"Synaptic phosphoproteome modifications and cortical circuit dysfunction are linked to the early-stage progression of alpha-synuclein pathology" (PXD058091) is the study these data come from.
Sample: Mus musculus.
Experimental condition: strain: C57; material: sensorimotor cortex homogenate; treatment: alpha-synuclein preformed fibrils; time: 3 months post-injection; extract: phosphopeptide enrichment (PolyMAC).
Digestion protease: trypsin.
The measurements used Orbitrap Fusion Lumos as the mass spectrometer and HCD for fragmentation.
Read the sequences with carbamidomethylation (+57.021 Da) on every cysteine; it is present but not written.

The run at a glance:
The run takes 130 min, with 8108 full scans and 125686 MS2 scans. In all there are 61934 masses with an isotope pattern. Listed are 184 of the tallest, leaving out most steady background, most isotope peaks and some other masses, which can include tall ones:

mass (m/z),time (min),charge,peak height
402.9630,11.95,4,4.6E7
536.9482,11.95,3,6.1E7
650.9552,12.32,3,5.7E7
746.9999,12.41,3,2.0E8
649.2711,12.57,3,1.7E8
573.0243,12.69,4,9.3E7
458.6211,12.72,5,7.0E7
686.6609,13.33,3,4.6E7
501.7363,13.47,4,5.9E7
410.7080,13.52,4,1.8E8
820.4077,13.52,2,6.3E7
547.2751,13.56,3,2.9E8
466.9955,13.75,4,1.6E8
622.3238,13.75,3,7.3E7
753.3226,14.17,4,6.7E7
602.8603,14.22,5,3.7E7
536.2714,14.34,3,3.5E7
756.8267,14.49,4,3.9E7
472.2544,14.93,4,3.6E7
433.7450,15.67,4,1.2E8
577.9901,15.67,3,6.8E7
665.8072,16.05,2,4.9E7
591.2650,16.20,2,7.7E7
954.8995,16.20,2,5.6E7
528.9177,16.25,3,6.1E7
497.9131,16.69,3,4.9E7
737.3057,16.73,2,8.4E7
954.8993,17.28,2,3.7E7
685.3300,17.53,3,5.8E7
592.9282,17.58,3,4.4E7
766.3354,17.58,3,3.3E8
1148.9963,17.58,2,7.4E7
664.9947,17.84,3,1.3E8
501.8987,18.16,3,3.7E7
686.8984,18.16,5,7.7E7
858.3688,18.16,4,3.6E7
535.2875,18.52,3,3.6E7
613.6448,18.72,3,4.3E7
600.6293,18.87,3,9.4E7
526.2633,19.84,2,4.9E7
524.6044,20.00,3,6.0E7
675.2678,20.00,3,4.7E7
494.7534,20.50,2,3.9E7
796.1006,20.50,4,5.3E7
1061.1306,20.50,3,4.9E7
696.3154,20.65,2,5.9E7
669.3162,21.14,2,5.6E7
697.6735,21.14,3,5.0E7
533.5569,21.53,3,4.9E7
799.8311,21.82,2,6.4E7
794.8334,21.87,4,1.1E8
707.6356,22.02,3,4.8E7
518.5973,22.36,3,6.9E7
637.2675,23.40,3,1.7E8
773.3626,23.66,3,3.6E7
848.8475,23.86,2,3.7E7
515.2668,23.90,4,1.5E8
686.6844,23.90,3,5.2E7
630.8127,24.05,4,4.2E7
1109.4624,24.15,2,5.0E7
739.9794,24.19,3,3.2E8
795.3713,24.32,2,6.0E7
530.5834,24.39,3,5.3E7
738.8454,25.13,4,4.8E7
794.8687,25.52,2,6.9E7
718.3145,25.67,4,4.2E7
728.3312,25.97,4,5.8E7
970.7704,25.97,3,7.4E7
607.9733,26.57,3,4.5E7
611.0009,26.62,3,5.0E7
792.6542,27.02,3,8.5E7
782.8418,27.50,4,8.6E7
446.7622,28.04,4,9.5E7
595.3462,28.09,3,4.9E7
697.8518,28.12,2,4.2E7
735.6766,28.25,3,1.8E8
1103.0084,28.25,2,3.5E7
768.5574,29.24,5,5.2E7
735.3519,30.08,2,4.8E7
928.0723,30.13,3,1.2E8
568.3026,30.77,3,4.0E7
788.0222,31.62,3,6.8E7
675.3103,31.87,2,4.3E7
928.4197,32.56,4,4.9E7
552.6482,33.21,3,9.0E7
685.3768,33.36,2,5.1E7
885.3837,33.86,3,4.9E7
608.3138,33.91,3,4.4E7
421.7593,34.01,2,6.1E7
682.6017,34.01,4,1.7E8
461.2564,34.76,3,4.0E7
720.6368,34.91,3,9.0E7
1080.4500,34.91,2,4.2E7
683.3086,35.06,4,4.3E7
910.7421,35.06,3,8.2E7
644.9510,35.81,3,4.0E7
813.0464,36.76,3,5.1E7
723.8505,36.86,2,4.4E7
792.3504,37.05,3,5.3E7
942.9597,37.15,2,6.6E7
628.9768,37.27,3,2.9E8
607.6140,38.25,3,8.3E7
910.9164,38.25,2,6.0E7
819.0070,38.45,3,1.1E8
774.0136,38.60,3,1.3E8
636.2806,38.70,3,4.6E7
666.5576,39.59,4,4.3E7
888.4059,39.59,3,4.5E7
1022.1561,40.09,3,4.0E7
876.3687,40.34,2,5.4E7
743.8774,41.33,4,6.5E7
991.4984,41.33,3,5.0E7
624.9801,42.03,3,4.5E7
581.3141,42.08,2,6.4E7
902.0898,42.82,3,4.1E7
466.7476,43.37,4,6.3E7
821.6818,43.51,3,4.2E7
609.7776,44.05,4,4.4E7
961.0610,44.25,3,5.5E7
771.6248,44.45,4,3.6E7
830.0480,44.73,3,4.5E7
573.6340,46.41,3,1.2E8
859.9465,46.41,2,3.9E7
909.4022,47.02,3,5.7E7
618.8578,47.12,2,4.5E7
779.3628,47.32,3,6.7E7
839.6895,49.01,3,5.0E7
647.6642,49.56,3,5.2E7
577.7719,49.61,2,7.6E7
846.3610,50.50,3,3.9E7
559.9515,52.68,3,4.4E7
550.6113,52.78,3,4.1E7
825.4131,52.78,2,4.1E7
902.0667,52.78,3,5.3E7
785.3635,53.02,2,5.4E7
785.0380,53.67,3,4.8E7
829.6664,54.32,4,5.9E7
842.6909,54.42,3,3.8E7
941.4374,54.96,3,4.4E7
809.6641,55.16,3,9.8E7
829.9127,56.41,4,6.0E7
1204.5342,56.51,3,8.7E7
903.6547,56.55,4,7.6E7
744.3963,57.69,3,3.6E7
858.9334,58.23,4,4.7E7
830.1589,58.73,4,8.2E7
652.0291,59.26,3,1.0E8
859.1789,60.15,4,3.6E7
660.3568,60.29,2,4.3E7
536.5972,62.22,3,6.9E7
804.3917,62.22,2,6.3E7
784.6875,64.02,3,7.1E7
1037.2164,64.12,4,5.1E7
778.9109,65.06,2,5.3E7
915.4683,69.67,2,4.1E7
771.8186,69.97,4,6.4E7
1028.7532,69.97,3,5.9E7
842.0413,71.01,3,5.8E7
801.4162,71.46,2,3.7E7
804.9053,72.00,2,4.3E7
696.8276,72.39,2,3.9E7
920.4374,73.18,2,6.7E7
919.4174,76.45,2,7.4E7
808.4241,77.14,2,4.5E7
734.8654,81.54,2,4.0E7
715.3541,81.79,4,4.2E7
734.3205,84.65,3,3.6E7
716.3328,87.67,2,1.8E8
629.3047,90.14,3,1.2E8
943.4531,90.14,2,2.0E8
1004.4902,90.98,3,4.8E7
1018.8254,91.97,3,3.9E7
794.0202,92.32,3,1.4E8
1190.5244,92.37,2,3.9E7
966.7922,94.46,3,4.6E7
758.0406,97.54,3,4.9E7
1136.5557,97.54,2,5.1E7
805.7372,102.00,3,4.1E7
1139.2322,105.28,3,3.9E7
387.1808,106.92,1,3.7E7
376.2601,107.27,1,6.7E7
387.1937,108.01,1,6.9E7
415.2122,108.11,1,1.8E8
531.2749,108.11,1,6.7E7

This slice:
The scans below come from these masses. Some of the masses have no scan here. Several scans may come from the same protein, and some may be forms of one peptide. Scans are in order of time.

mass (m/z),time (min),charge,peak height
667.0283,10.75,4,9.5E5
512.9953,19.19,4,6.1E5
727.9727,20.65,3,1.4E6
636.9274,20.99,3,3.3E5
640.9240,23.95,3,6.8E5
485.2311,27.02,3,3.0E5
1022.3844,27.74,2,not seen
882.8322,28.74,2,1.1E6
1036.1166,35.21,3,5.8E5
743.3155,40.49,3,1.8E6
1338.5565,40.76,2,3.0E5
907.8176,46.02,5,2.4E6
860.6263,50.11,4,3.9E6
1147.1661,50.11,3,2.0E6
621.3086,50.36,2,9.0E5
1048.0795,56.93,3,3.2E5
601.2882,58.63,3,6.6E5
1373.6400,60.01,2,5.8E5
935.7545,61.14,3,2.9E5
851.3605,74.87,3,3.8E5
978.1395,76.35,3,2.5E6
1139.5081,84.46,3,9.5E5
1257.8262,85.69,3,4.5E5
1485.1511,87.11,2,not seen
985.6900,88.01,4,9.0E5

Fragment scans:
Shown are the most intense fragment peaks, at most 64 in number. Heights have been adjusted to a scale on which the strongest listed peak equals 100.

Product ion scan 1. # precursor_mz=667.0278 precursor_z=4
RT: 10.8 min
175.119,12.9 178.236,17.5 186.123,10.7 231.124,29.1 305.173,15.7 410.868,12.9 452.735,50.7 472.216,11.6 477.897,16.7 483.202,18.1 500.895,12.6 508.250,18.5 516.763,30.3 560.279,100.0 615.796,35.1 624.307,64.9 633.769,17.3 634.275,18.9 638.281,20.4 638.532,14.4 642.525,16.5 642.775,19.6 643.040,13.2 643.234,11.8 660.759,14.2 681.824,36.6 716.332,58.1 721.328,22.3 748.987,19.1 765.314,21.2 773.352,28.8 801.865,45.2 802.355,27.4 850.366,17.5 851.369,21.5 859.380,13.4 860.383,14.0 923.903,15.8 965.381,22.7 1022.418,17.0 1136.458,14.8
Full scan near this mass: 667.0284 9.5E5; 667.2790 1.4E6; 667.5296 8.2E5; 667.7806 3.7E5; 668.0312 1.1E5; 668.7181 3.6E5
Interpretation: GKHPDGEEDGNS(ph)DQSQASEATGGRR
Confidence: almost certain
Fragment assignments:
175.12,y1
186.12,b2
305.17,b3-H2O
452.74,y9(2+)
483.20,b9(2+)
508.25,y10-NH3(2+)
516.76,y10(2+)
560.28,y11(2+)
615.80,y12-NH3(2+)
624.31,y12(2+)
642.53,parent-H3PO4(4+)
642.78,parent-H3PO4(4+) M+1
643.23,b12-H2O(2+)
660.76,b13-H3PO4(2+)
681.82,y13(2+)
716.33,y14-H3PO4(2+)
721.33,b7
765.31,y14(2+)
773.35,y15-H3PO4(2+)
801.87,y16-H3PO4(2+)
850.37,b8
859.38,y17-H3PO4(2+)
923.90,y18-H3PO4(2+)
965.38,b9
1022.42,b10
1136.46,b11

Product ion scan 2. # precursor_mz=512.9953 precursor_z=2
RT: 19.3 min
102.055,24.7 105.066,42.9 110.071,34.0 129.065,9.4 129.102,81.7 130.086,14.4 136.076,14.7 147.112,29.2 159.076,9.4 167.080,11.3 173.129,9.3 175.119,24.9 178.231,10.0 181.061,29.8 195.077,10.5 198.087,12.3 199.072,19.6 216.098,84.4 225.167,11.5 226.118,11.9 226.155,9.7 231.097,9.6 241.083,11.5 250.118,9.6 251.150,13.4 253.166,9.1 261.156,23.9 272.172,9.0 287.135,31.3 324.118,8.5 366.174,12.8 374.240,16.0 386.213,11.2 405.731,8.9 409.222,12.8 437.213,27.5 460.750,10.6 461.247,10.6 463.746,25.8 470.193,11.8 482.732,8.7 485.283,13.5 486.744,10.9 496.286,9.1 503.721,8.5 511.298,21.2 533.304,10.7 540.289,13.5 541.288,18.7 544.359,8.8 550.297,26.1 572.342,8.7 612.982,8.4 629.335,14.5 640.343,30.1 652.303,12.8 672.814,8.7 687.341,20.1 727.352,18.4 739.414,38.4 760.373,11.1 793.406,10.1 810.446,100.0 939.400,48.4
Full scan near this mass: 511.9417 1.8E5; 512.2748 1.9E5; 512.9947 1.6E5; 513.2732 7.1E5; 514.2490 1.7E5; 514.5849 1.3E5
Interpretation: not identified

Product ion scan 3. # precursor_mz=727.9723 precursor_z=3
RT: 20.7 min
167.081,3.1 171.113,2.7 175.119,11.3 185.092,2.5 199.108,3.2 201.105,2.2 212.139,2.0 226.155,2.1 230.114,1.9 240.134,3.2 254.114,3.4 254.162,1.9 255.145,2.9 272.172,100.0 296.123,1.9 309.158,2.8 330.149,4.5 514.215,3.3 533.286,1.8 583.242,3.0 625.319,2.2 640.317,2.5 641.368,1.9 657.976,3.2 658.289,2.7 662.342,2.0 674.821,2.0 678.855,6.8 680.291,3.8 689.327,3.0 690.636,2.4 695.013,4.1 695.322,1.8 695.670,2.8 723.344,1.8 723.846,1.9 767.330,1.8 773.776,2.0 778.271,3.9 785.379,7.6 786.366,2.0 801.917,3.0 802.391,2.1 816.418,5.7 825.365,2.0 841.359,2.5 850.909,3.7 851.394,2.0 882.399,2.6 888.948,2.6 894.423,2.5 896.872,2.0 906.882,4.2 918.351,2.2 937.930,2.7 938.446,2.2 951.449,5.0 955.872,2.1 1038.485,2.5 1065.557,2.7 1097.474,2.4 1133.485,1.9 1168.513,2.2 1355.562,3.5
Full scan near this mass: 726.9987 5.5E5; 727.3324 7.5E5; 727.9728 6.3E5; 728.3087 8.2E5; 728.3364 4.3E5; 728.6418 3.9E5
Interpretation: MPTQSDEEKSPS(ph)PTAEDPR
Confidence: more likely than not
Other contenders: MPTQSDEEKS(ph)PSPTAEDPR - less likely
The site of the modification is ambiguous.
Fragment assignments for the first candidate:
167.08,internal SP-H2O
171.11,internal PT-CO
175.12,y1
185.09,internal SP
199.11,internal PT
201.11,a2
230.11,internal TQ
254.16,y2-H2O
255.15,y2-NH3
272.17,y2
330.15,b3
514.22,internal PTAED
785.38,y7
906.88,b17-H3PO4(2+)
918.35,b8
951.45,y9-H3PO4
955.87,b17(2+)
1038.49,y10-H3PO4
1133.49,b10

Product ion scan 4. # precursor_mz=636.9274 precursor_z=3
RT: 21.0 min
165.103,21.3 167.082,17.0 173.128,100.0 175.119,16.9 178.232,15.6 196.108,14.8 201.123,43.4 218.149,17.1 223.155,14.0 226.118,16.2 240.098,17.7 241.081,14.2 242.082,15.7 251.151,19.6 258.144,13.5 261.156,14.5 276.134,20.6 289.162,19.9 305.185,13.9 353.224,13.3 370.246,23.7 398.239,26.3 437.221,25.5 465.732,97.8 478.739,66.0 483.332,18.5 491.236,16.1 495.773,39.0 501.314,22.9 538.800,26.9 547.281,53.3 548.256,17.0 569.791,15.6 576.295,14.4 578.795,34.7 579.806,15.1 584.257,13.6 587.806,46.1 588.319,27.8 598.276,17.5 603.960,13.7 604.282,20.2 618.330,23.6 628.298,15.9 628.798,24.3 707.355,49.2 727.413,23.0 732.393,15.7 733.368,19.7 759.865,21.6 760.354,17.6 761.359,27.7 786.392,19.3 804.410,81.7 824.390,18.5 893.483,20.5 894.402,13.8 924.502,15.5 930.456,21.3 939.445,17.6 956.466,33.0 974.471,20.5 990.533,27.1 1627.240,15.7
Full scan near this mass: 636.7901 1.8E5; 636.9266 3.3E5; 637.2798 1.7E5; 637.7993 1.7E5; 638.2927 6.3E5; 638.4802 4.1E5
Interpretation: KAAVLS(ph)DS(ph)EDDAGNASAK
Confidence: highly likely
Fragment assignments:
201.12,y2-NH3
218.15,y2
305.19,y3
353.22,b4-NH3
370.25,b4
483.33,b5
547.28,y6
618.33,y7

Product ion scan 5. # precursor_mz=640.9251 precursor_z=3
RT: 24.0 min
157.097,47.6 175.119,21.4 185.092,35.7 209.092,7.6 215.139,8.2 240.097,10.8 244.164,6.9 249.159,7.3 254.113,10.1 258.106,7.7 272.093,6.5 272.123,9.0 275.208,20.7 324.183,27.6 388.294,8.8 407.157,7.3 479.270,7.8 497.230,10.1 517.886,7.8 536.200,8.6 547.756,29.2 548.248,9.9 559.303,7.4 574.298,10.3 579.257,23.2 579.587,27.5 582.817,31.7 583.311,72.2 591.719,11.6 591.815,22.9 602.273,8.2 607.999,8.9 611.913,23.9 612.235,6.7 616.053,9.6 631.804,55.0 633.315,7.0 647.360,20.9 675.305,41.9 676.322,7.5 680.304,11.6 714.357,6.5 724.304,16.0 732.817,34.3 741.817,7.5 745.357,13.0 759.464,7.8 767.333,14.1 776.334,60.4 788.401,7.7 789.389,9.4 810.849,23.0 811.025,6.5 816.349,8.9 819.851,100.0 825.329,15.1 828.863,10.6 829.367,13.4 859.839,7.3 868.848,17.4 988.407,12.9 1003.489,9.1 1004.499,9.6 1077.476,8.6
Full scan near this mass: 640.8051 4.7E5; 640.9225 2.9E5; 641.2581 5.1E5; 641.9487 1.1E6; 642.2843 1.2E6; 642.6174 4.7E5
Interpretation: SPSSDS(ph)WTCADASTGRR
Confidence: almost certain
Fragment assignments:
157.10,a2
175.12,y1
185.09,b2
254.11,b3-H2O
258.11,internal ADA
272.12,b3
324.18,y6(2+)
497.23,y9(2+)
547.76,y10(2+)
559.30,y5-NH3
611.91,y16(3+)
647.36,y6
675.31,y12-H3PO4(2+)
724.30,y12(2+)
732.82,y13-H3PO4(2+)
745.36,y7-NH3
776.33,y14-H3PO4(2+)
819.85,y15-H3PO4(2+)
825.33,y14(2+)
859.84,y15-H2O(2+)
868.85,y15(2+)
1077.48,y10-NH3

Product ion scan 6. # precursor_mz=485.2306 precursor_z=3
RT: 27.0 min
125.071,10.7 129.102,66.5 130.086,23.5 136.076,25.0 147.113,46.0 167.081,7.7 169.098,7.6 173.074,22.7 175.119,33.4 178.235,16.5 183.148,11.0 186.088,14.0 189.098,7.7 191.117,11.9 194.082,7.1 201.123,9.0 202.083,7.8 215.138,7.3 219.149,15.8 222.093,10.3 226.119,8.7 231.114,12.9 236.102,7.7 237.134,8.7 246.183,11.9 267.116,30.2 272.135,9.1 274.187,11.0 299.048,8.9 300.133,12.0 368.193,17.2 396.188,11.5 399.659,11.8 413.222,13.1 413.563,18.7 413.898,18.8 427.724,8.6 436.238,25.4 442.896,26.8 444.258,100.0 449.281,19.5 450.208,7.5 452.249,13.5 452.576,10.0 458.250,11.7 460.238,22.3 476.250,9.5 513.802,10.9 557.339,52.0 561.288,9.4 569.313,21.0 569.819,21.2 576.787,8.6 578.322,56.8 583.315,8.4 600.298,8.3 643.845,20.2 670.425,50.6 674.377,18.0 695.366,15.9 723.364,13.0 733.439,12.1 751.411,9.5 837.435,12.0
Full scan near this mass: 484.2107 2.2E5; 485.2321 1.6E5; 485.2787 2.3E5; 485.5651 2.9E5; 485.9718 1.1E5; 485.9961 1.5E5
Interpretation: S(ph)MEETRPVPTVK
Confidence: almost certain
Fragment assignments:
129.10,y1-H2O
130.09,y1-NH3
147.11,y1
246.18,y2
299.05,b2
449.28,y8(2+)
452.58,parent-H3PO4(3+)
513.80,y9(2+)
569.31,y10-H2O(2+)
569.82,y10-NH3(2+)
578.32,y10(2+)
643.85,y11(2+)
Looks chimeric with: GGGQIIPTAR/2 at m/z 485.28, with y1 175.12, b4 300.13, y4 444.26, y5 557.34, y6 670.43

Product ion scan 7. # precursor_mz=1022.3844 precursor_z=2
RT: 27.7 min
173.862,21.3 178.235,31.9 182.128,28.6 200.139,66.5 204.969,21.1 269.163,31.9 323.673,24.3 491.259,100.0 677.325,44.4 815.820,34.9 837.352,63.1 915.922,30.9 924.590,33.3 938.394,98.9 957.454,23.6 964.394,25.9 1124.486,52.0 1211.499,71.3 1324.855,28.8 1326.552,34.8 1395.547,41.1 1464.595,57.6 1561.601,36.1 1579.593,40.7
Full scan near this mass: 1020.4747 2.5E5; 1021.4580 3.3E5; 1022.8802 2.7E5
Interpretation: AKS(ph)PSS(ph)DSWTCADASTGR
Confidence: about even
Other contenders: AKS(ph)PS(ph)SDSWTCADASTGR - less likely; AKSPS(ph)S(ph)DSWTCADASTGR - less likely
The site of the modification is ambiguous.
Fragment assignments for the first candidate:
182.13,b2-H2O
200.14,b2
269.16,b3-H3PO4
491.26,y5
677.33,y7
837.35,y8
938.39,y9
1124.49,y10
1211.50,y11
1326.55,y12
1395.55,y13-H3PO4

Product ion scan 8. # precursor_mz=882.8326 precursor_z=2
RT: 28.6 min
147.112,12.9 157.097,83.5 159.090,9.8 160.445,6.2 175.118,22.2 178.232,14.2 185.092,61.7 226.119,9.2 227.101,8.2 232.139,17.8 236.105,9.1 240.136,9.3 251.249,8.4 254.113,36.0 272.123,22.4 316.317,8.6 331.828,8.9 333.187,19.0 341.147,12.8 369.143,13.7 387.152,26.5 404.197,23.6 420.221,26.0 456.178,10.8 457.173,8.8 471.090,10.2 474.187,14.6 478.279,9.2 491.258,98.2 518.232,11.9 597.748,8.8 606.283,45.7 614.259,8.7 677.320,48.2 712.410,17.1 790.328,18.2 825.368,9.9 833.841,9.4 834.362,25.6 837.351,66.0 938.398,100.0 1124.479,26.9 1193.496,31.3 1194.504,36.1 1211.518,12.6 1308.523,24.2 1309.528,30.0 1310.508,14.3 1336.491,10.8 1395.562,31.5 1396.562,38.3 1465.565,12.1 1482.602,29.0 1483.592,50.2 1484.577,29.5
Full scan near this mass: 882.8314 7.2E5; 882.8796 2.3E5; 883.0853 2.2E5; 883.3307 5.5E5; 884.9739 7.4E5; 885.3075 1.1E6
Compared with scan 5, the neutral mass is about 156.10 Da lighter. Shared peaks include that scan's b2, b3 and y1. Moved by the same mass: that scan's y6 to 491.26 (y5 here).
Interpretation: SPSSDS(ph)WTCADASTGR
Confidence: highly likely
Fragment assignments:
157.10,a2
159.09,Imm-W
175.12,y1
185.09,b2
232.14,y2
254.11,b3-H2O
272.12,b3
333.19,y3
341.15,b4-H2O
387.15,internal PSSD
420.22,y4
456.18,b5-H2O
474.19,b5
491.26,y5
606.28,y6
677.32,y7
790.33,y15-H3PO4(2+)
833.84,parent-H3PO4(2+)
837.35,y8
938.40,y9
1124.48,y10
1193.50,y11-H3PO4
1194.50,y11-H3PO4 M+1
1308.52,y12-H3PO4
1309.53,y12-H3PO4 M+1
1395.56,y13-H3PO4
1396.56,y13-H3PO4 M+1
1482.60,y14-H3PO4

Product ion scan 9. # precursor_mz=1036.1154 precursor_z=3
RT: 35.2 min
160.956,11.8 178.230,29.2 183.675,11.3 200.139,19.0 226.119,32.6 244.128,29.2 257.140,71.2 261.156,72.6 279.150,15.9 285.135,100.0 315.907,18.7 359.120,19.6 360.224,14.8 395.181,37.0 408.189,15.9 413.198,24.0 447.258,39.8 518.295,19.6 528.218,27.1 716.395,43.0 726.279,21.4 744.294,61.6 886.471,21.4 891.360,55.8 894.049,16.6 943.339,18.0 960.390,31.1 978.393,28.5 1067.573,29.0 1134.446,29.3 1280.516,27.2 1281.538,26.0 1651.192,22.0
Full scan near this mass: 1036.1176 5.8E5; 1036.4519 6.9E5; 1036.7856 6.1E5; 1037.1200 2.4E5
Interpretation: HFQDSEFSSSQGEDENVAKTS(ph)PTASVNK
Confidence: more likely than not
Other contenders: HFQDSEFSSSQGEDENVAKT(ph)SPTASVNK - less likely
The site of the modification is ambiguous.
Fragment assignments for the first candidate:
200.14,internal AK
244.13,y2-NH3
257.14,a2
261.16,y2
285.14,b2
359.12,internal DEN
360.22,y3
395.18,b3-H2O
413.20,b3
447.26,y4
518.30,y5
528.22,b4
716.40,y7
726.28,b6-H2O
744.29,b6
886.47,y9-H3PO4
891.36,b7
960.39,b8-H2O
978.39,b8
1134.45,b10-H2O
1280.52,b11
1281.54,b24-H3PO4(2+)

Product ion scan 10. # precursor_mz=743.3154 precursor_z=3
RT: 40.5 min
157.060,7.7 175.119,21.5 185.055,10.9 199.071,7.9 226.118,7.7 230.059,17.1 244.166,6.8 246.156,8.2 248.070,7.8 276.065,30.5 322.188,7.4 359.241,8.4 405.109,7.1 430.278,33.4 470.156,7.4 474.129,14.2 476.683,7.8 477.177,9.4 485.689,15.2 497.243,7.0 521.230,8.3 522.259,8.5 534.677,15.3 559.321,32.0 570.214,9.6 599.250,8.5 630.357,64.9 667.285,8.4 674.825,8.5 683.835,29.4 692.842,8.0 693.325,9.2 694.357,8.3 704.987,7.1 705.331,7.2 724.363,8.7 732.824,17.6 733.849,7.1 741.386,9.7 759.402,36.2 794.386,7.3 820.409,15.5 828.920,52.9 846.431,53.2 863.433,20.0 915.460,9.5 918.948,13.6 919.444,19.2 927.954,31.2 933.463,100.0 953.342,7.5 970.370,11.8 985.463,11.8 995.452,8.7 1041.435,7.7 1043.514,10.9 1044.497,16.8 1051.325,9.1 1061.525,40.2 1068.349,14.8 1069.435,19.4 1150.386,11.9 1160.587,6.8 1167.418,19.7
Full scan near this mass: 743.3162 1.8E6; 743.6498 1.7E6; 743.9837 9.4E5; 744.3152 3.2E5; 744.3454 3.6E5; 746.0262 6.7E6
Interpretation: CDES(ph)PNREVQSSEAEALAR
Confidence: almost certain
Fragment assignments:
175.12,y1
246.16,y2
248.07,a2
276.07,b2
359.24,y3
405.11,b3
430.28,y4
470.16,b7(2+)
474.13,b4-H3PO4
485.69,b8-H3PO4(2+)
522.26,y10-H2O(2+)
534.68,b8(2+)
559.32,y5
599.25,b10-H3PO4(2+)
630.36,y6
741.39,y7-H2O
759.40,y7
820.41,y15-NH3(2+)
828.92,y15(2+)
846.43,y8
863.43,y16-H3PO4(2+)
915.46,y9-H2O
927.95,y17-H3PO4(2+)
933.46,y9
970.37,b8-H3PO4
985.46,y18-H3PO4(2+)
1043.51,y10-H2O
1044.50,y10-NH3
1051.33,b8-NH3
1061.53,y10
1068.35,b8
1069.44,b9-H3PO4
1150.39,b9-NH3
1160.59,y11
1167.42,b9

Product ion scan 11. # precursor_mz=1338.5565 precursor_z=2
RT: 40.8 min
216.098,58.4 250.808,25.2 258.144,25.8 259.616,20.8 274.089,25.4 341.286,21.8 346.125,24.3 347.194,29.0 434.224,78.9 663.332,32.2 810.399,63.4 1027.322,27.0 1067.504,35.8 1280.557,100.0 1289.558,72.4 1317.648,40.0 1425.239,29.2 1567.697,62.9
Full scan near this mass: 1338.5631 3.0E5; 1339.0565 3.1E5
Interpretation: SQSEEQSEAS(ph)SEHLEQFTQSAEK
Confidence: less likely
Other contenders: SQS(ph)EEQSEASSEHLEQFTQSAEK - less likely; SQSEEQS(ph)EASSEHLEQFTQSAEK - less likely; SQSEEQSEASS(ph)EHLEQFTQSAEK - less likely
The site of the modification is ambiguous.
Fragment assignments for the first candidate:
216.10,b2
258.14,y2-H2O
346.13,internal SEE
347.19,y3
434.22,y4
663.33,y6
810.40,y7
1067.50,y9
1289.56,parent-H3PO4(2+)
1317.65,y11

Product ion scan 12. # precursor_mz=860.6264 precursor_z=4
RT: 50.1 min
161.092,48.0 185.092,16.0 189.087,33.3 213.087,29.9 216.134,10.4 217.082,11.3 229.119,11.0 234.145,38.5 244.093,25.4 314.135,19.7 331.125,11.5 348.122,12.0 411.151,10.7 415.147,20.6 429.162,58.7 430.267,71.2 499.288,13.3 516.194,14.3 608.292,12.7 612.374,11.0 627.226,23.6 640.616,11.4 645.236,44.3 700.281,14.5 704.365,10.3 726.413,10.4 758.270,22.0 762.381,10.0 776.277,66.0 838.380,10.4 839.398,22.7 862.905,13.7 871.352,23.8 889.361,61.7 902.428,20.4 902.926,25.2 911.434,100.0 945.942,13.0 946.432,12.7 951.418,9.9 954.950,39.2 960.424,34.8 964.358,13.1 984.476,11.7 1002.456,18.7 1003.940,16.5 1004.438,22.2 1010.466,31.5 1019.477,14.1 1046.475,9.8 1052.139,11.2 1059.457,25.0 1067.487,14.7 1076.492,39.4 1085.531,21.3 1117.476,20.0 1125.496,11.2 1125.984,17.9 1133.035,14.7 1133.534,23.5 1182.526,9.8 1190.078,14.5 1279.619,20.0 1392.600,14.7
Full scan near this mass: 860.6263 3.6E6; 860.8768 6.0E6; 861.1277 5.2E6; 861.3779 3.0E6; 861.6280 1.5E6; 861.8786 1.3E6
Interpretation: TSPDTDSEMLIDQSPSDDKGHTEENLS(ph)PVSK
Confidence: almost certain
Fragment assignments:
161.09,a2
185.09,internal SP
189.09,b2
213.09,internal PD
216.13,y2-H2O
217.08,internal DT
229.12,internal ID
234.15,y2
244.09,internal DQ
314.14,internal PDT
331.13,internal DQS
348.12,internal SEM
415.15,internal PSDD
429.16,internal PDTD
430.27,y4
499.29,y5-H3PO4
516.19,internal PDTDS
612.37,y6-H3PO4
640.62,y17(3+)
645.24,internal PDTDSE
704.37,y13-H3PO4(2+)
726.41,y7-H3PO4
862.91,y16-H3PO4(2+)
911.43,y17-H3PO4(2+)
951.42,y17-H2O(2+)
954.95,y18-H3PO4(2+)
960.42,y17(2+)
964.36,b9
1003.94,y18(2+)
1004.44,y18(2+) M+1
1059.46,y19-NH3(2+)
1076.49,y20-H3PO4(2+)
1125.50,y20(2+)
1133.04,y21-H3PO4(2+)
1133.53,y21-H3PO4(2+) M+1
1279.62,y12-H3PO4

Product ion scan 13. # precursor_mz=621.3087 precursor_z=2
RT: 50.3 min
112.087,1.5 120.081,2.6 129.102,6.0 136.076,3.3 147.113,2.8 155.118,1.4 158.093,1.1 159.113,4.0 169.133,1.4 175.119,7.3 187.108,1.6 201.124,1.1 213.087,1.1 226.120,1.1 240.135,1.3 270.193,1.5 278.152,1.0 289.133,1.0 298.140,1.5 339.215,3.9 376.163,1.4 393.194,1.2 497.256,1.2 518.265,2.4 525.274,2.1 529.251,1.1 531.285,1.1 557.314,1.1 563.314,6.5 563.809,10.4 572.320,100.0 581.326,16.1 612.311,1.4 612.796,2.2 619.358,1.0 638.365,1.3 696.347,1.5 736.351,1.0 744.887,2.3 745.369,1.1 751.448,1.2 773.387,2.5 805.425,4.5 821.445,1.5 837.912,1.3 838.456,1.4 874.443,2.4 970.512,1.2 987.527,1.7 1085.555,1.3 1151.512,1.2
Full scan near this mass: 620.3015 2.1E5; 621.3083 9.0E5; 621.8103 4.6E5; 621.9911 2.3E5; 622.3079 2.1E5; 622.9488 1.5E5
Interpretation: RLS(ph)GELISMR
Confidence: almost certain
Fragment assignments:
112.09,Imm-R-NH3
158.09,y1-NH3
175.12,y1
201.12,internal IS
270.19,b2
289.13,y2-NH3
339.22,b3-H3PO4
376.16,y3-NH3
393.19,y3
525.27,b5-H3PO4
572.32,parent-H3PO4(2+)
612.31,parent-H2O(2+)
612.80,parent-NH3(2+)
619.36,y5
638.37,b6-H3PO4
736.35,b6
751.45,b7-H3PO4
805.43,y7
874.44,y8-H3PO4
987.53,y9-H3PO4

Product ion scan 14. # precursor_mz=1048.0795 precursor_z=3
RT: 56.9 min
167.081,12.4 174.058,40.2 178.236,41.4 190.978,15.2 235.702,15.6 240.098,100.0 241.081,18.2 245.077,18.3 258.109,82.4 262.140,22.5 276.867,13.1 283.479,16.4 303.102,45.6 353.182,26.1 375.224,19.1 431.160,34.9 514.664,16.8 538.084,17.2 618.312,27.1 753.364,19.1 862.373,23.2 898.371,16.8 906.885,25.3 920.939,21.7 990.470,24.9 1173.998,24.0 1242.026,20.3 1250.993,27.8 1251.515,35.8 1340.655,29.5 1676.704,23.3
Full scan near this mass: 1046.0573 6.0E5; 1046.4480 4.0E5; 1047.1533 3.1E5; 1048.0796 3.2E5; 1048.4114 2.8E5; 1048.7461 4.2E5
Interpretation: (ac)-MEQLSDEEIDHGAEEDS(ph)DKEDQDLDK
Confidence: more likely than not
Other contenders: (ac)-MEQLS(ph)DEEIDHGAEEDSDKEDQDLDK - less likely
The site of the modification is ambiguous.
Fragment assignments for the first candidate:
174.06,b1
240.10,internal GAE-H2O
258.11,internal GAE
262.14,y2
303.10,b2
375.22,y3
431.16,b3
618.31,y5
862.37,y7
906.89,y16-H3PO4(2+)
990.47,y8
1250.99,y22-H3PO4(2+)

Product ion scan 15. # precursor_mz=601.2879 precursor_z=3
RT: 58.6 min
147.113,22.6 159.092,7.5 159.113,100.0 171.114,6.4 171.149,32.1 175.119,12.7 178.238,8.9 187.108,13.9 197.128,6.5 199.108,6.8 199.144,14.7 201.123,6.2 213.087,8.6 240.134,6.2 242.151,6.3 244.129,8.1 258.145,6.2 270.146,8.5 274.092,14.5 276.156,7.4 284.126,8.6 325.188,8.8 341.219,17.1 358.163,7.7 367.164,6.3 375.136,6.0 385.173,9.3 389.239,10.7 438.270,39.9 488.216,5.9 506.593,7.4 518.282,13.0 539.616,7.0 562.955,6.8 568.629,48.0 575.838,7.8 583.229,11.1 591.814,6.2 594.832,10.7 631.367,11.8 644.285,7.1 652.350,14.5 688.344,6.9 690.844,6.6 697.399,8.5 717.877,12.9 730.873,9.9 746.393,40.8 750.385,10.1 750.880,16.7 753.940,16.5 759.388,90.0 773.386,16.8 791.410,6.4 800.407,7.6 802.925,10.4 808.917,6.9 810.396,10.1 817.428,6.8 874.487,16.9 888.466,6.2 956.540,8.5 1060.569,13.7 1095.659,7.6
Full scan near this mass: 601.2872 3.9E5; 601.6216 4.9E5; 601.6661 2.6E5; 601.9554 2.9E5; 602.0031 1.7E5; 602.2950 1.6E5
Interpretation: SVT(ph)MDKWKDIELEK
Confidence: almost certain
Fragment assignments:
147.11,y1
159.09,Imm-W
159.11,a2
187.11,b2
244.13,internal DK
258.15,y2-H2O
270.15,b3-H3PO4
276.16,y2
358.16,internal DIE
389.24,y3
518.28,y4
568.63,parent-H3PO4(3+)
594.83,y9(2+)
631.37,y5
652.35,y10(2+)
717.88,y11(2+)
746.39,y6
759.39,y12-H3PO4(2+)
808.92,y13-H3PO4(2+)
874.49,y7
1060.57,y8

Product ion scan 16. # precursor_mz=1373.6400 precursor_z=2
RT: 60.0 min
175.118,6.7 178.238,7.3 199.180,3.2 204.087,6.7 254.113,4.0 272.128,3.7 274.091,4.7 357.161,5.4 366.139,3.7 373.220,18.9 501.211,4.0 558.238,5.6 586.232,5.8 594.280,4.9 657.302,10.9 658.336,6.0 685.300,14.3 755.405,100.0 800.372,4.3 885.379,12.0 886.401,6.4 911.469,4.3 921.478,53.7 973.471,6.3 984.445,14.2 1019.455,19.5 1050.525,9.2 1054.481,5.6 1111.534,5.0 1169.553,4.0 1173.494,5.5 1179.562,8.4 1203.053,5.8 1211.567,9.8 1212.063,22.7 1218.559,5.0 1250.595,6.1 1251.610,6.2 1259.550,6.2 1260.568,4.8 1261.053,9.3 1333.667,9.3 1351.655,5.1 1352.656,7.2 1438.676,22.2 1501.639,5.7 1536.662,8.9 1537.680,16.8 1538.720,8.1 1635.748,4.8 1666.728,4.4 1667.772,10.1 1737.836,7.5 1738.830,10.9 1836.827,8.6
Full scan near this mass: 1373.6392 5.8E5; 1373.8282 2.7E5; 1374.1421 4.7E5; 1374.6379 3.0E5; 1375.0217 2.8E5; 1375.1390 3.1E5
Interpretation: LLPSSGPCVAEVSTAEEPS(ph)PPSTPTR
Confidence: highly likely
Fragment assignments:
175.12,y1
199.18,a2
357.16,internal PCV
373.22,y3
586.23,internal PSSGPC
755.41,y7
911.47,b9
921.48,y9-H3PO4
1019.46,y9
1050.53,y10-H3PO4
1111.53,b11
1179.56,y11-H3PO4
1211.57,y24-H3PO4(2+)
1212.06,y24-H3PO4(2+) M+1
1250.60,y12-H3PO4
1259.55,y11-H2O
1260.57,y24(2+)
1351.66,y13-H3PO4
1352.66,y13-H3PO4 M+1
1438.68,y14-H3PO4
1536.66,y14
1635.75,y15
1737.84,y17-H3PO4
1738.83,y17-H3PO4 M+1

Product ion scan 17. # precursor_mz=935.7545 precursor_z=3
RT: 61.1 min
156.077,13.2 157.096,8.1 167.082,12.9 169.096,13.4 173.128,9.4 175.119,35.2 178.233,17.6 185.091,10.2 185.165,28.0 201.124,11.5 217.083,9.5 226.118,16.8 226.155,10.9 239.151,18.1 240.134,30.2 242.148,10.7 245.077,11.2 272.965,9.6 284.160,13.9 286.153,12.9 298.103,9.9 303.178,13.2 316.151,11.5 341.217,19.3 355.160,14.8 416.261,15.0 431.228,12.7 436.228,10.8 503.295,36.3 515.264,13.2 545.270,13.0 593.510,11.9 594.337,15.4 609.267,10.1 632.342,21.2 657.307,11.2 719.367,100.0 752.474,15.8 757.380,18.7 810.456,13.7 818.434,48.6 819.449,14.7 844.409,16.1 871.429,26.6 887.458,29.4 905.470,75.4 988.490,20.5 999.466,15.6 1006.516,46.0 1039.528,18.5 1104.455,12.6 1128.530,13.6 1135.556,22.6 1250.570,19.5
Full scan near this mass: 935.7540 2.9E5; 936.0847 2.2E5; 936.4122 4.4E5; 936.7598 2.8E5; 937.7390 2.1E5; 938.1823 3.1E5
Interpretation: VLQKPSVFGS(ph)DSDDDETSVSESLQR
Confidence: about even
Other contenders: VLQKPSVFGSDS(ph)DDDETSVSESLQR - about even; VLQKPS(ph)VFGSDSDDDETSVSESLQR - less likely
The site of the modification is ambiguous.
Fragment assignments for the first candidate:
157.10,internal PS-CO
167.08,internal PS-H2O
173.13,internal SL-CO
175.12,y1
185.09,internal PS
185.17,a2
201.12,internal SL
217.08,internal SE
226.16,b4-H2O(2+)
242.15,internal LQ
245.08,internal DE
284.16,internal PSV
286.15,y2-NH3
303.18,y2
316.15,internal VSE
341.22,b3
416.26,y3
431.23,internal PSVF
503.30,y4
632.34,y5
719.37,y6
752.47,b7
818.43,y7
887.46,y8-H2O
905.47,y8
988.49,y9-H2O
1006.52,y9
1135.56,y10
1250.57,y11

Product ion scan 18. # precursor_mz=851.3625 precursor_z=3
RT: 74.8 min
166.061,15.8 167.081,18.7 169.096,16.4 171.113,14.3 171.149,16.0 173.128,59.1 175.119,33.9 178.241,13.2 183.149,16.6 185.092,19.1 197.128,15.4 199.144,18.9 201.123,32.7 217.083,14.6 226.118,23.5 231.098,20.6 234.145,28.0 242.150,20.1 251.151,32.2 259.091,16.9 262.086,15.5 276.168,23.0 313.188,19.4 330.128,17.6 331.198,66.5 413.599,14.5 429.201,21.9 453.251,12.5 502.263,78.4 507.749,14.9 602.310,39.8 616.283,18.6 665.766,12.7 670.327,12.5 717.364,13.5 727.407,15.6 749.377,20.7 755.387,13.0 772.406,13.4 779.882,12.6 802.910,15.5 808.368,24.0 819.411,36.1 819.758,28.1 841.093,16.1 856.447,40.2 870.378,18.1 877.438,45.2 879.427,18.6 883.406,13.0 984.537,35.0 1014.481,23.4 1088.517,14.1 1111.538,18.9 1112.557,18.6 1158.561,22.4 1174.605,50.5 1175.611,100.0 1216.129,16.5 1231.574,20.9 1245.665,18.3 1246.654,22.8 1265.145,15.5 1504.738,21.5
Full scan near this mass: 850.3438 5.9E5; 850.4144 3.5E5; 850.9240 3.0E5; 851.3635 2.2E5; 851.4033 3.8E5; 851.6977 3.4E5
Interpretation: SICT(ph)LQIT(ph)DTTGSHQFPAMQR
Confidence: less likely
Other contenders: SICT(ph)LQITDT(ph)TGSHQFPAMQR - less likely; SICT(ph)LQITDTT(ph)GSHQFPAMQR - less likely; SICTLQIT(ph)DT(ph)TGSHQFPAMQR - less likely
The site of the modification is ambiguous.
Fragment assignments for the first candidate:
173.13,a2
175.12,y1
201.12,b2
507.75,y8(2+)
602.31,y5
749.38,y6
877.44,y7
1014.48,y8
1158.56,y10

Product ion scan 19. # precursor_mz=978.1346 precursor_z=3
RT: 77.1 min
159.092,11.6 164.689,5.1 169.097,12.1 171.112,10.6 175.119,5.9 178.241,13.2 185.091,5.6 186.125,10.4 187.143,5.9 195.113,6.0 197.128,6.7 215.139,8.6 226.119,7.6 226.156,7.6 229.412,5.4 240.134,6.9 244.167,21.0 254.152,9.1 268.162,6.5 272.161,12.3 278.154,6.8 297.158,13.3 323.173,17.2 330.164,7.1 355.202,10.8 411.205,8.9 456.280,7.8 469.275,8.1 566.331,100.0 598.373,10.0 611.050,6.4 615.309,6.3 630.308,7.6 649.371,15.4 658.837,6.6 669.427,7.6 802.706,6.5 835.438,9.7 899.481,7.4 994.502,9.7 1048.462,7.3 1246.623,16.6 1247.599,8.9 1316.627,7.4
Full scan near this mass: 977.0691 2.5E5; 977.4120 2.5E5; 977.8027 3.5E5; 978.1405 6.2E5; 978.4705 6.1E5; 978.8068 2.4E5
Interpretation: VATLAEGKEWSLESSPAQNWT(ph)PPQPK with an M+1 precursor
Confidence: more likely than not
Fragment assignments:
159.09,Imm-W
169.10,internal PA
171.11,b2
185.09,internal SP
186.13,internal GK
187.14,internal TL-CO
195.11,internal PP
197.13,internal TL-H2O
215.14,internal TL
226.12,internal PQ
226.16,y2-H2O
244.17,y2
254.15,b3-H2O
272.16,b3
323.17,internal PPQ
330.16,internal SLE
355.20,y3-NH3
456.28,b5
469.28,y4
566.33,y5
649.37,y6-H3PO4
835.44,y7-H3PO4
899.48,b9

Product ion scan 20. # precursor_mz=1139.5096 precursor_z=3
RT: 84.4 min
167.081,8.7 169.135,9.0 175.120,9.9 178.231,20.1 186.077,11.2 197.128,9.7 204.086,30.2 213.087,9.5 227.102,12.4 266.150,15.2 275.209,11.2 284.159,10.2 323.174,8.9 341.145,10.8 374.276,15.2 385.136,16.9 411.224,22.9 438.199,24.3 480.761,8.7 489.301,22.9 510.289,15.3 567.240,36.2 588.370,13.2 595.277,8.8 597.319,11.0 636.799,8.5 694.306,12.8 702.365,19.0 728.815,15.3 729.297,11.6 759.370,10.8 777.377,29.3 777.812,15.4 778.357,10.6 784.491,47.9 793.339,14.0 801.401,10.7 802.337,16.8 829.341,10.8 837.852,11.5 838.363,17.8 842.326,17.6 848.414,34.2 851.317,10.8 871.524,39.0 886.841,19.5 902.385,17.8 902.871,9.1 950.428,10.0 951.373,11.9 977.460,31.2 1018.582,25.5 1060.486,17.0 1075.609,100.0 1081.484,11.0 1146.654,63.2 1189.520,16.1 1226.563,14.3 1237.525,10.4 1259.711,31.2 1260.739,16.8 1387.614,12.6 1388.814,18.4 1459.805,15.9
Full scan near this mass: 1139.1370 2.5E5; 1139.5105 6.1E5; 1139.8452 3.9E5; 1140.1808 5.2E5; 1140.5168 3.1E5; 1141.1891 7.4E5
Interpretation: SAPPAGDEPLAETES(ph)ES(ph)EAELAGFSPVVDVKK
Confidence: more likely than not
Other contenders: S(ph)APPAGDEPLAETES(ph)ESEAELAGFSPVVDVKK - less likely; SAPPAGDEPLAET(ph)ES(ph)ESEAELAGFSPVVDVKK - less likely
The site of the modification is ambiguous.
Fragment assignments for the first candidate:
266.15,internal APP
275.21,y2
284.16,internal SPV
341.15,internal PAGD
374.28,y3
411.22,internal EPLA
438.20,internal PPAGD
489.30,y4
510.29,internal PVVDV
567.24,internal PPAGDE
588.37,y5
784.49,y7
871.52,y8
977.46,y18-H3PO4(2+)
1018.58,y9
1075.61,y10
1146.65,y11
1259.71,y12
1459.81,y14

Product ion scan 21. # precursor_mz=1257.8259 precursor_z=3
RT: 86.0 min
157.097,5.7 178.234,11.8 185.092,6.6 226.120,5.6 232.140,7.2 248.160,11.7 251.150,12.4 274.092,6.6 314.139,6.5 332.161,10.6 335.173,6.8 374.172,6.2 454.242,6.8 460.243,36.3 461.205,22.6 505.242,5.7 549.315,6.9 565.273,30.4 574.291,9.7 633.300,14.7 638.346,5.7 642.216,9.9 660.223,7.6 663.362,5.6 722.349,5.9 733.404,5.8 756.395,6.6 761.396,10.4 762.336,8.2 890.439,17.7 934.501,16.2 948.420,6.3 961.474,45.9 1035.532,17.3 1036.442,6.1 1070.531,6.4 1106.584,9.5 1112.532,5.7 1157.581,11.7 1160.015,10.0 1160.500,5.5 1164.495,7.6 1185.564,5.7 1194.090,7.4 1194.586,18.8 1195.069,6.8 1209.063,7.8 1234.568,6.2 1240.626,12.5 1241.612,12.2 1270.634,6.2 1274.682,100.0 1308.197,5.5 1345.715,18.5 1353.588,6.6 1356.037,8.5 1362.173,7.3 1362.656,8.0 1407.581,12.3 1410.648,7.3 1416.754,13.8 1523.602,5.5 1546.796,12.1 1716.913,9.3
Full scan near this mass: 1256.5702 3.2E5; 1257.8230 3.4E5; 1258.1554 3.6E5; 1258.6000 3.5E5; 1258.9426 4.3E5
Interpretation: S(ph)SDSWDVWGSGSASNNKNSNSDGWESWEGASGEGR with an M+2 precursor
Confidence: less likely
Other contenders: SSDS(ph)WDVWGSGSASNNKNSNSDGWESWEGASGEGR with an M+2 precursor - less likely; SSDSWDVWGSGSASNNKNS(ph)N(deam)SDGWESWEGASGEGR with an M+1 precursor - less likely; SSDSWDVWGSGSASNNKN(deam)S(ph)NSDGWESWEGASGEGR with an M+1 precursor - less likely
Fragment assignments for the first candidate:
232.14,y2
505.24,y5
633.30,y7
660.22,b6-H3PO4
762.34,y8
948.42,y9
1164.50,y11
1407.58,y13

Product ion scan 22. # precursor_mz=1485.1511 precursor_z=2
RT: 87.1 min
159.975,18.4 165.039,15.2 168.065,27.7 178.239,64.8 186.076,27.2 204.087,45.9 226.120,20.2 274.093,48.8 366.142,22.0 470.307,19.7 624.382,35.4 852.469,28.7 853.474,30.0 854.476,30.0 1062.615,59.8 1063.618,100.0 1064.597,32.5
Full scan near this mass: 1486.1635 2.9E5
Interpretation: GSWDSQQDGSGYES(ph)DGAVPLPMPGPVVR with an M+1 precursor
Confidence: less likely
Other contenders: GSWDSQQDGSGY(ph)ESDGAVPLPMPGPVVR with an M+1 precursor - less likely; GSWDSQQDGS(ph)GYESDGAVPLPMPGPVVR with an M+1 precursor - less likely; GSWDS(ph)QQDGSGYESDGAVPLPMPGPVVR with an M+1 precursor - less likely
The site of the modification is ambiguous.
Fragment assignments for the first candidate:
470.31,y4
624.38,y6
852.47,y8
853.47,y8 M+1
854.48,y8 M+2
1062.62,y10
1063.62,y10 M+1

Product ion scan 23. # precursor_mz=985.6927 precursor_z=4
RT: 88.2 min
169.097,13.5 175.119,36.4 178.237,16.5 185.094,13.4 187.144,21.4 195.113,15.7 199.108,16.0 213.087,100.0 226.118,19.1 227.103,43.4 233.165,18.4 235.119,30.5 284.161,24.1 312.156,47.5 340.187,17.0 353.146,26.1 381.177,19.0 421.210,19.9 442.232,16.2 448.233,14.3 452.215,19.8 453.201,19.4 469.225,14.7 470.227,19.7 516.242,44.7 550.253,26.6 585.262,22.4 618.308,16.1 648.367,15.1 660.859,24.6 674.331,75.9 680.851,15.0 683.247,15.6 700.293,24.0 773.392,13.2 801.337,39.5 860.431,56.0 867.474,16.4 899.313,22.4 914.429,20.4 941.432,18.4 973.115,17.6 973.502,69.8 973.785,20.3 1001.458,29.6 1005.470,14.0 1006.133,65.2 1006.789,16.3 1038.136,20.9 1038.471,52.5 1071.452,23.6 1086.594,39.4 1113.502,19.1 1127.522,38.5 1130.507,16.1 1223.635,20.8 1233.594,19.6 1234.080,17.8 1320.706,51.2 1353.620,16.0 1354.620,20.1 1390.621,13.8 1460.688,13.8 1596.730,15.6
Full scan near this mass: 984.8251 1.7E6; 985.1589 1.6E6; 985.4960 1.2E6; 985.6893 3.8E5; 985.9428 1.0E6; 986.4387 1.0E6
Interpretation: FLPDVS(ph)APPPEEPHSDS(ph)EGAGSGAQPHLLSVPELCR
Confidence: less likely
Other contenders: FLPDVS(ph)APPPEEPHSDSEGAGS(ph)GAQPHLLSVPELCR - less likely; FLPDVS(ph)APPPEEPHS(ph)DSEGAGSGAQPHLLSVPELCR - less likely; FLPDVSAPPPEEPHS(ph)DS(ph)EGAGSGAQPHLLSVPELCR - less likely
The site of the modification is ambiguous.
Fragment assignments for the first candidate:
175.12,y1
233.17,a2
284.16,internal SVP
312.16,internal PDV
340.19,internal PEL
421.21,internal PPPE
448.23,y3
550.25,internal PPPEE
660.86,y11(2+)
674.33,y5
773.39,y6
860.43,y7
973.50,y8
1086.59,y9
1130.51,y21(2+)
1320.71,y11

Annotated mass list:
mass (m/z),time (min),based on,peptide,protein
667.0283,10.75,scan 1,GKHPDGEEDGNS(ph)DQSQASEATGGRR,Maged2
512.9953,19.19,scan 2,unknown,-
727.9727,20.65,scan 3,MPTQSDEEKSPS(ph)PTAEDPR (site uncertain),Mta3
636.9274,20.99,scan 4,KAAVLS(ph)DS(ph)EDDAGNASAK,Iws1
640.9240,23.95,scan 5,SPSSDS(ph)WTCADASTGRR,Arfgap1
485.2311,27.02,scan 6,S(ph)MEETRPVPTVK,Zzef1
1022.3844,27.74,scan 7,AKS(ph)PSS(ph)DSWTCADASTGR (site uncertain),Arfgap1
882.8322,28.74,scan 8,SPSSDS(ph)WTCADASTGR,Arfgap1
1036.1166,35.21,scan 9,HFQDSEFSSSQGEDENVAKTS(ph)PTASVNK (site uncertain),Fam169a
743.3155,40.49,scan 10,CDES(ph)PNREVQSSEAEALAR,Diras2
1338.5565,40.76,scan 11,SQSEEQSEAS(ph)SEHLEQFTQSAEK (site uncertain),Fam169a
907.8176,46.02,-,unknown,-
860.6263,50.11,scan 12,TSPDTDSEMLIDQSPSDDKGHTEENLS(ph)PVSK,Fam169a
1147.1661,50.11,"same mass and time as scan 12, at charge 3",TSPDTDSEMLIDQSPSDDKGHTEENLS(ph)PVSK,Fam169a
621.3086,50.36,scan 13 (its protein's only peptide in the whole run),RLS(ph)GELISMR,Kcnk12 (rests on one peptide)
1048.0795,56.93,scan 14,(ac)-MEQLSDEEIDHGAEEDS(ph)DKEDQDLDK (site uncertain),Raph1
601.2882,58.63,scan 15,SVT(ph)MDKWKDIELEK,Arfgap1
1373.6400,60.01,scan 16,LLPSSGPCVAEVSTAEEPS(ph)PPSTPTR,Zzef1
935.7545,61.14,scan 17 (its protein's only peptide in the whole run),VLQKPSVFGS(ph)DSDDDETSVSESLQR (site uncertain),Nsrp1 (rests on one peptide)
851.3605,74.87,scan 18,SICT(ph)LQIT(ph)DTTGSHQFPAMQR (only a guess),"Diras2, if the peptide is right"
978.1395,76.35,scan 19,VATLAEGKEWSLESSPAQNWT(ph)PPQPK with an M+1 precursor (uncertain),"Arfgap1, if the peptide is right"
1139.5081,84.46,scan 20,SAPPAGDEPLAETES(ph)ES(ph)EAELAGFSPVVDVKK (uncertain),"Retreg2, if the peptide is right"
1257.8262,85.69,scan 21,S(ph)SDSWDVWGSGSASNNKNSNSDGWESWEGASGEGR with an M+2 precursor (only a guess),"Arfgap1, if the peptide is right"
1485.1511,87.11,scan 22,GSWDSQQDGSGYES(ph)DGAVPLPMPGPVVR with an M+1 precursor (only a guess),"Arhgap39, if the peptide is right"
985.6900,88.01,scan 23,FLPDVS(ph)APPPEEPHSDS(ph)EGAGSGAQPHLLSVPELCR (only a guess),"Retreg2, if the peptide is right"

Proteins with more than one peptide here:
- Scans 5, 7, 8 and 15: 4 peptides of ADP-ribosylation factor GTPase-activating protein 1 (Arfgap1, Q9EPJ9). These scans cover residues 61-74 and 340-358 of its 414 residues. Scans 19 and 21 may belong here too.
- Scans 6 and 16: 2 peptides of Zinc finger ZZ-type and EF-hand domain-containing protein 1 (Zzef1, Q5SSH7). These scans cover residues 1497-1522 and 1538-1549 of its 2924 residues.
- Scans 9, 11 and 12: 3 peptides of Soluble lamin-associated protein of 75 kDa (Fam169a, Q5XG69). These scans cover residues 339-366, 486-516 and 604-626 of its 665 residues.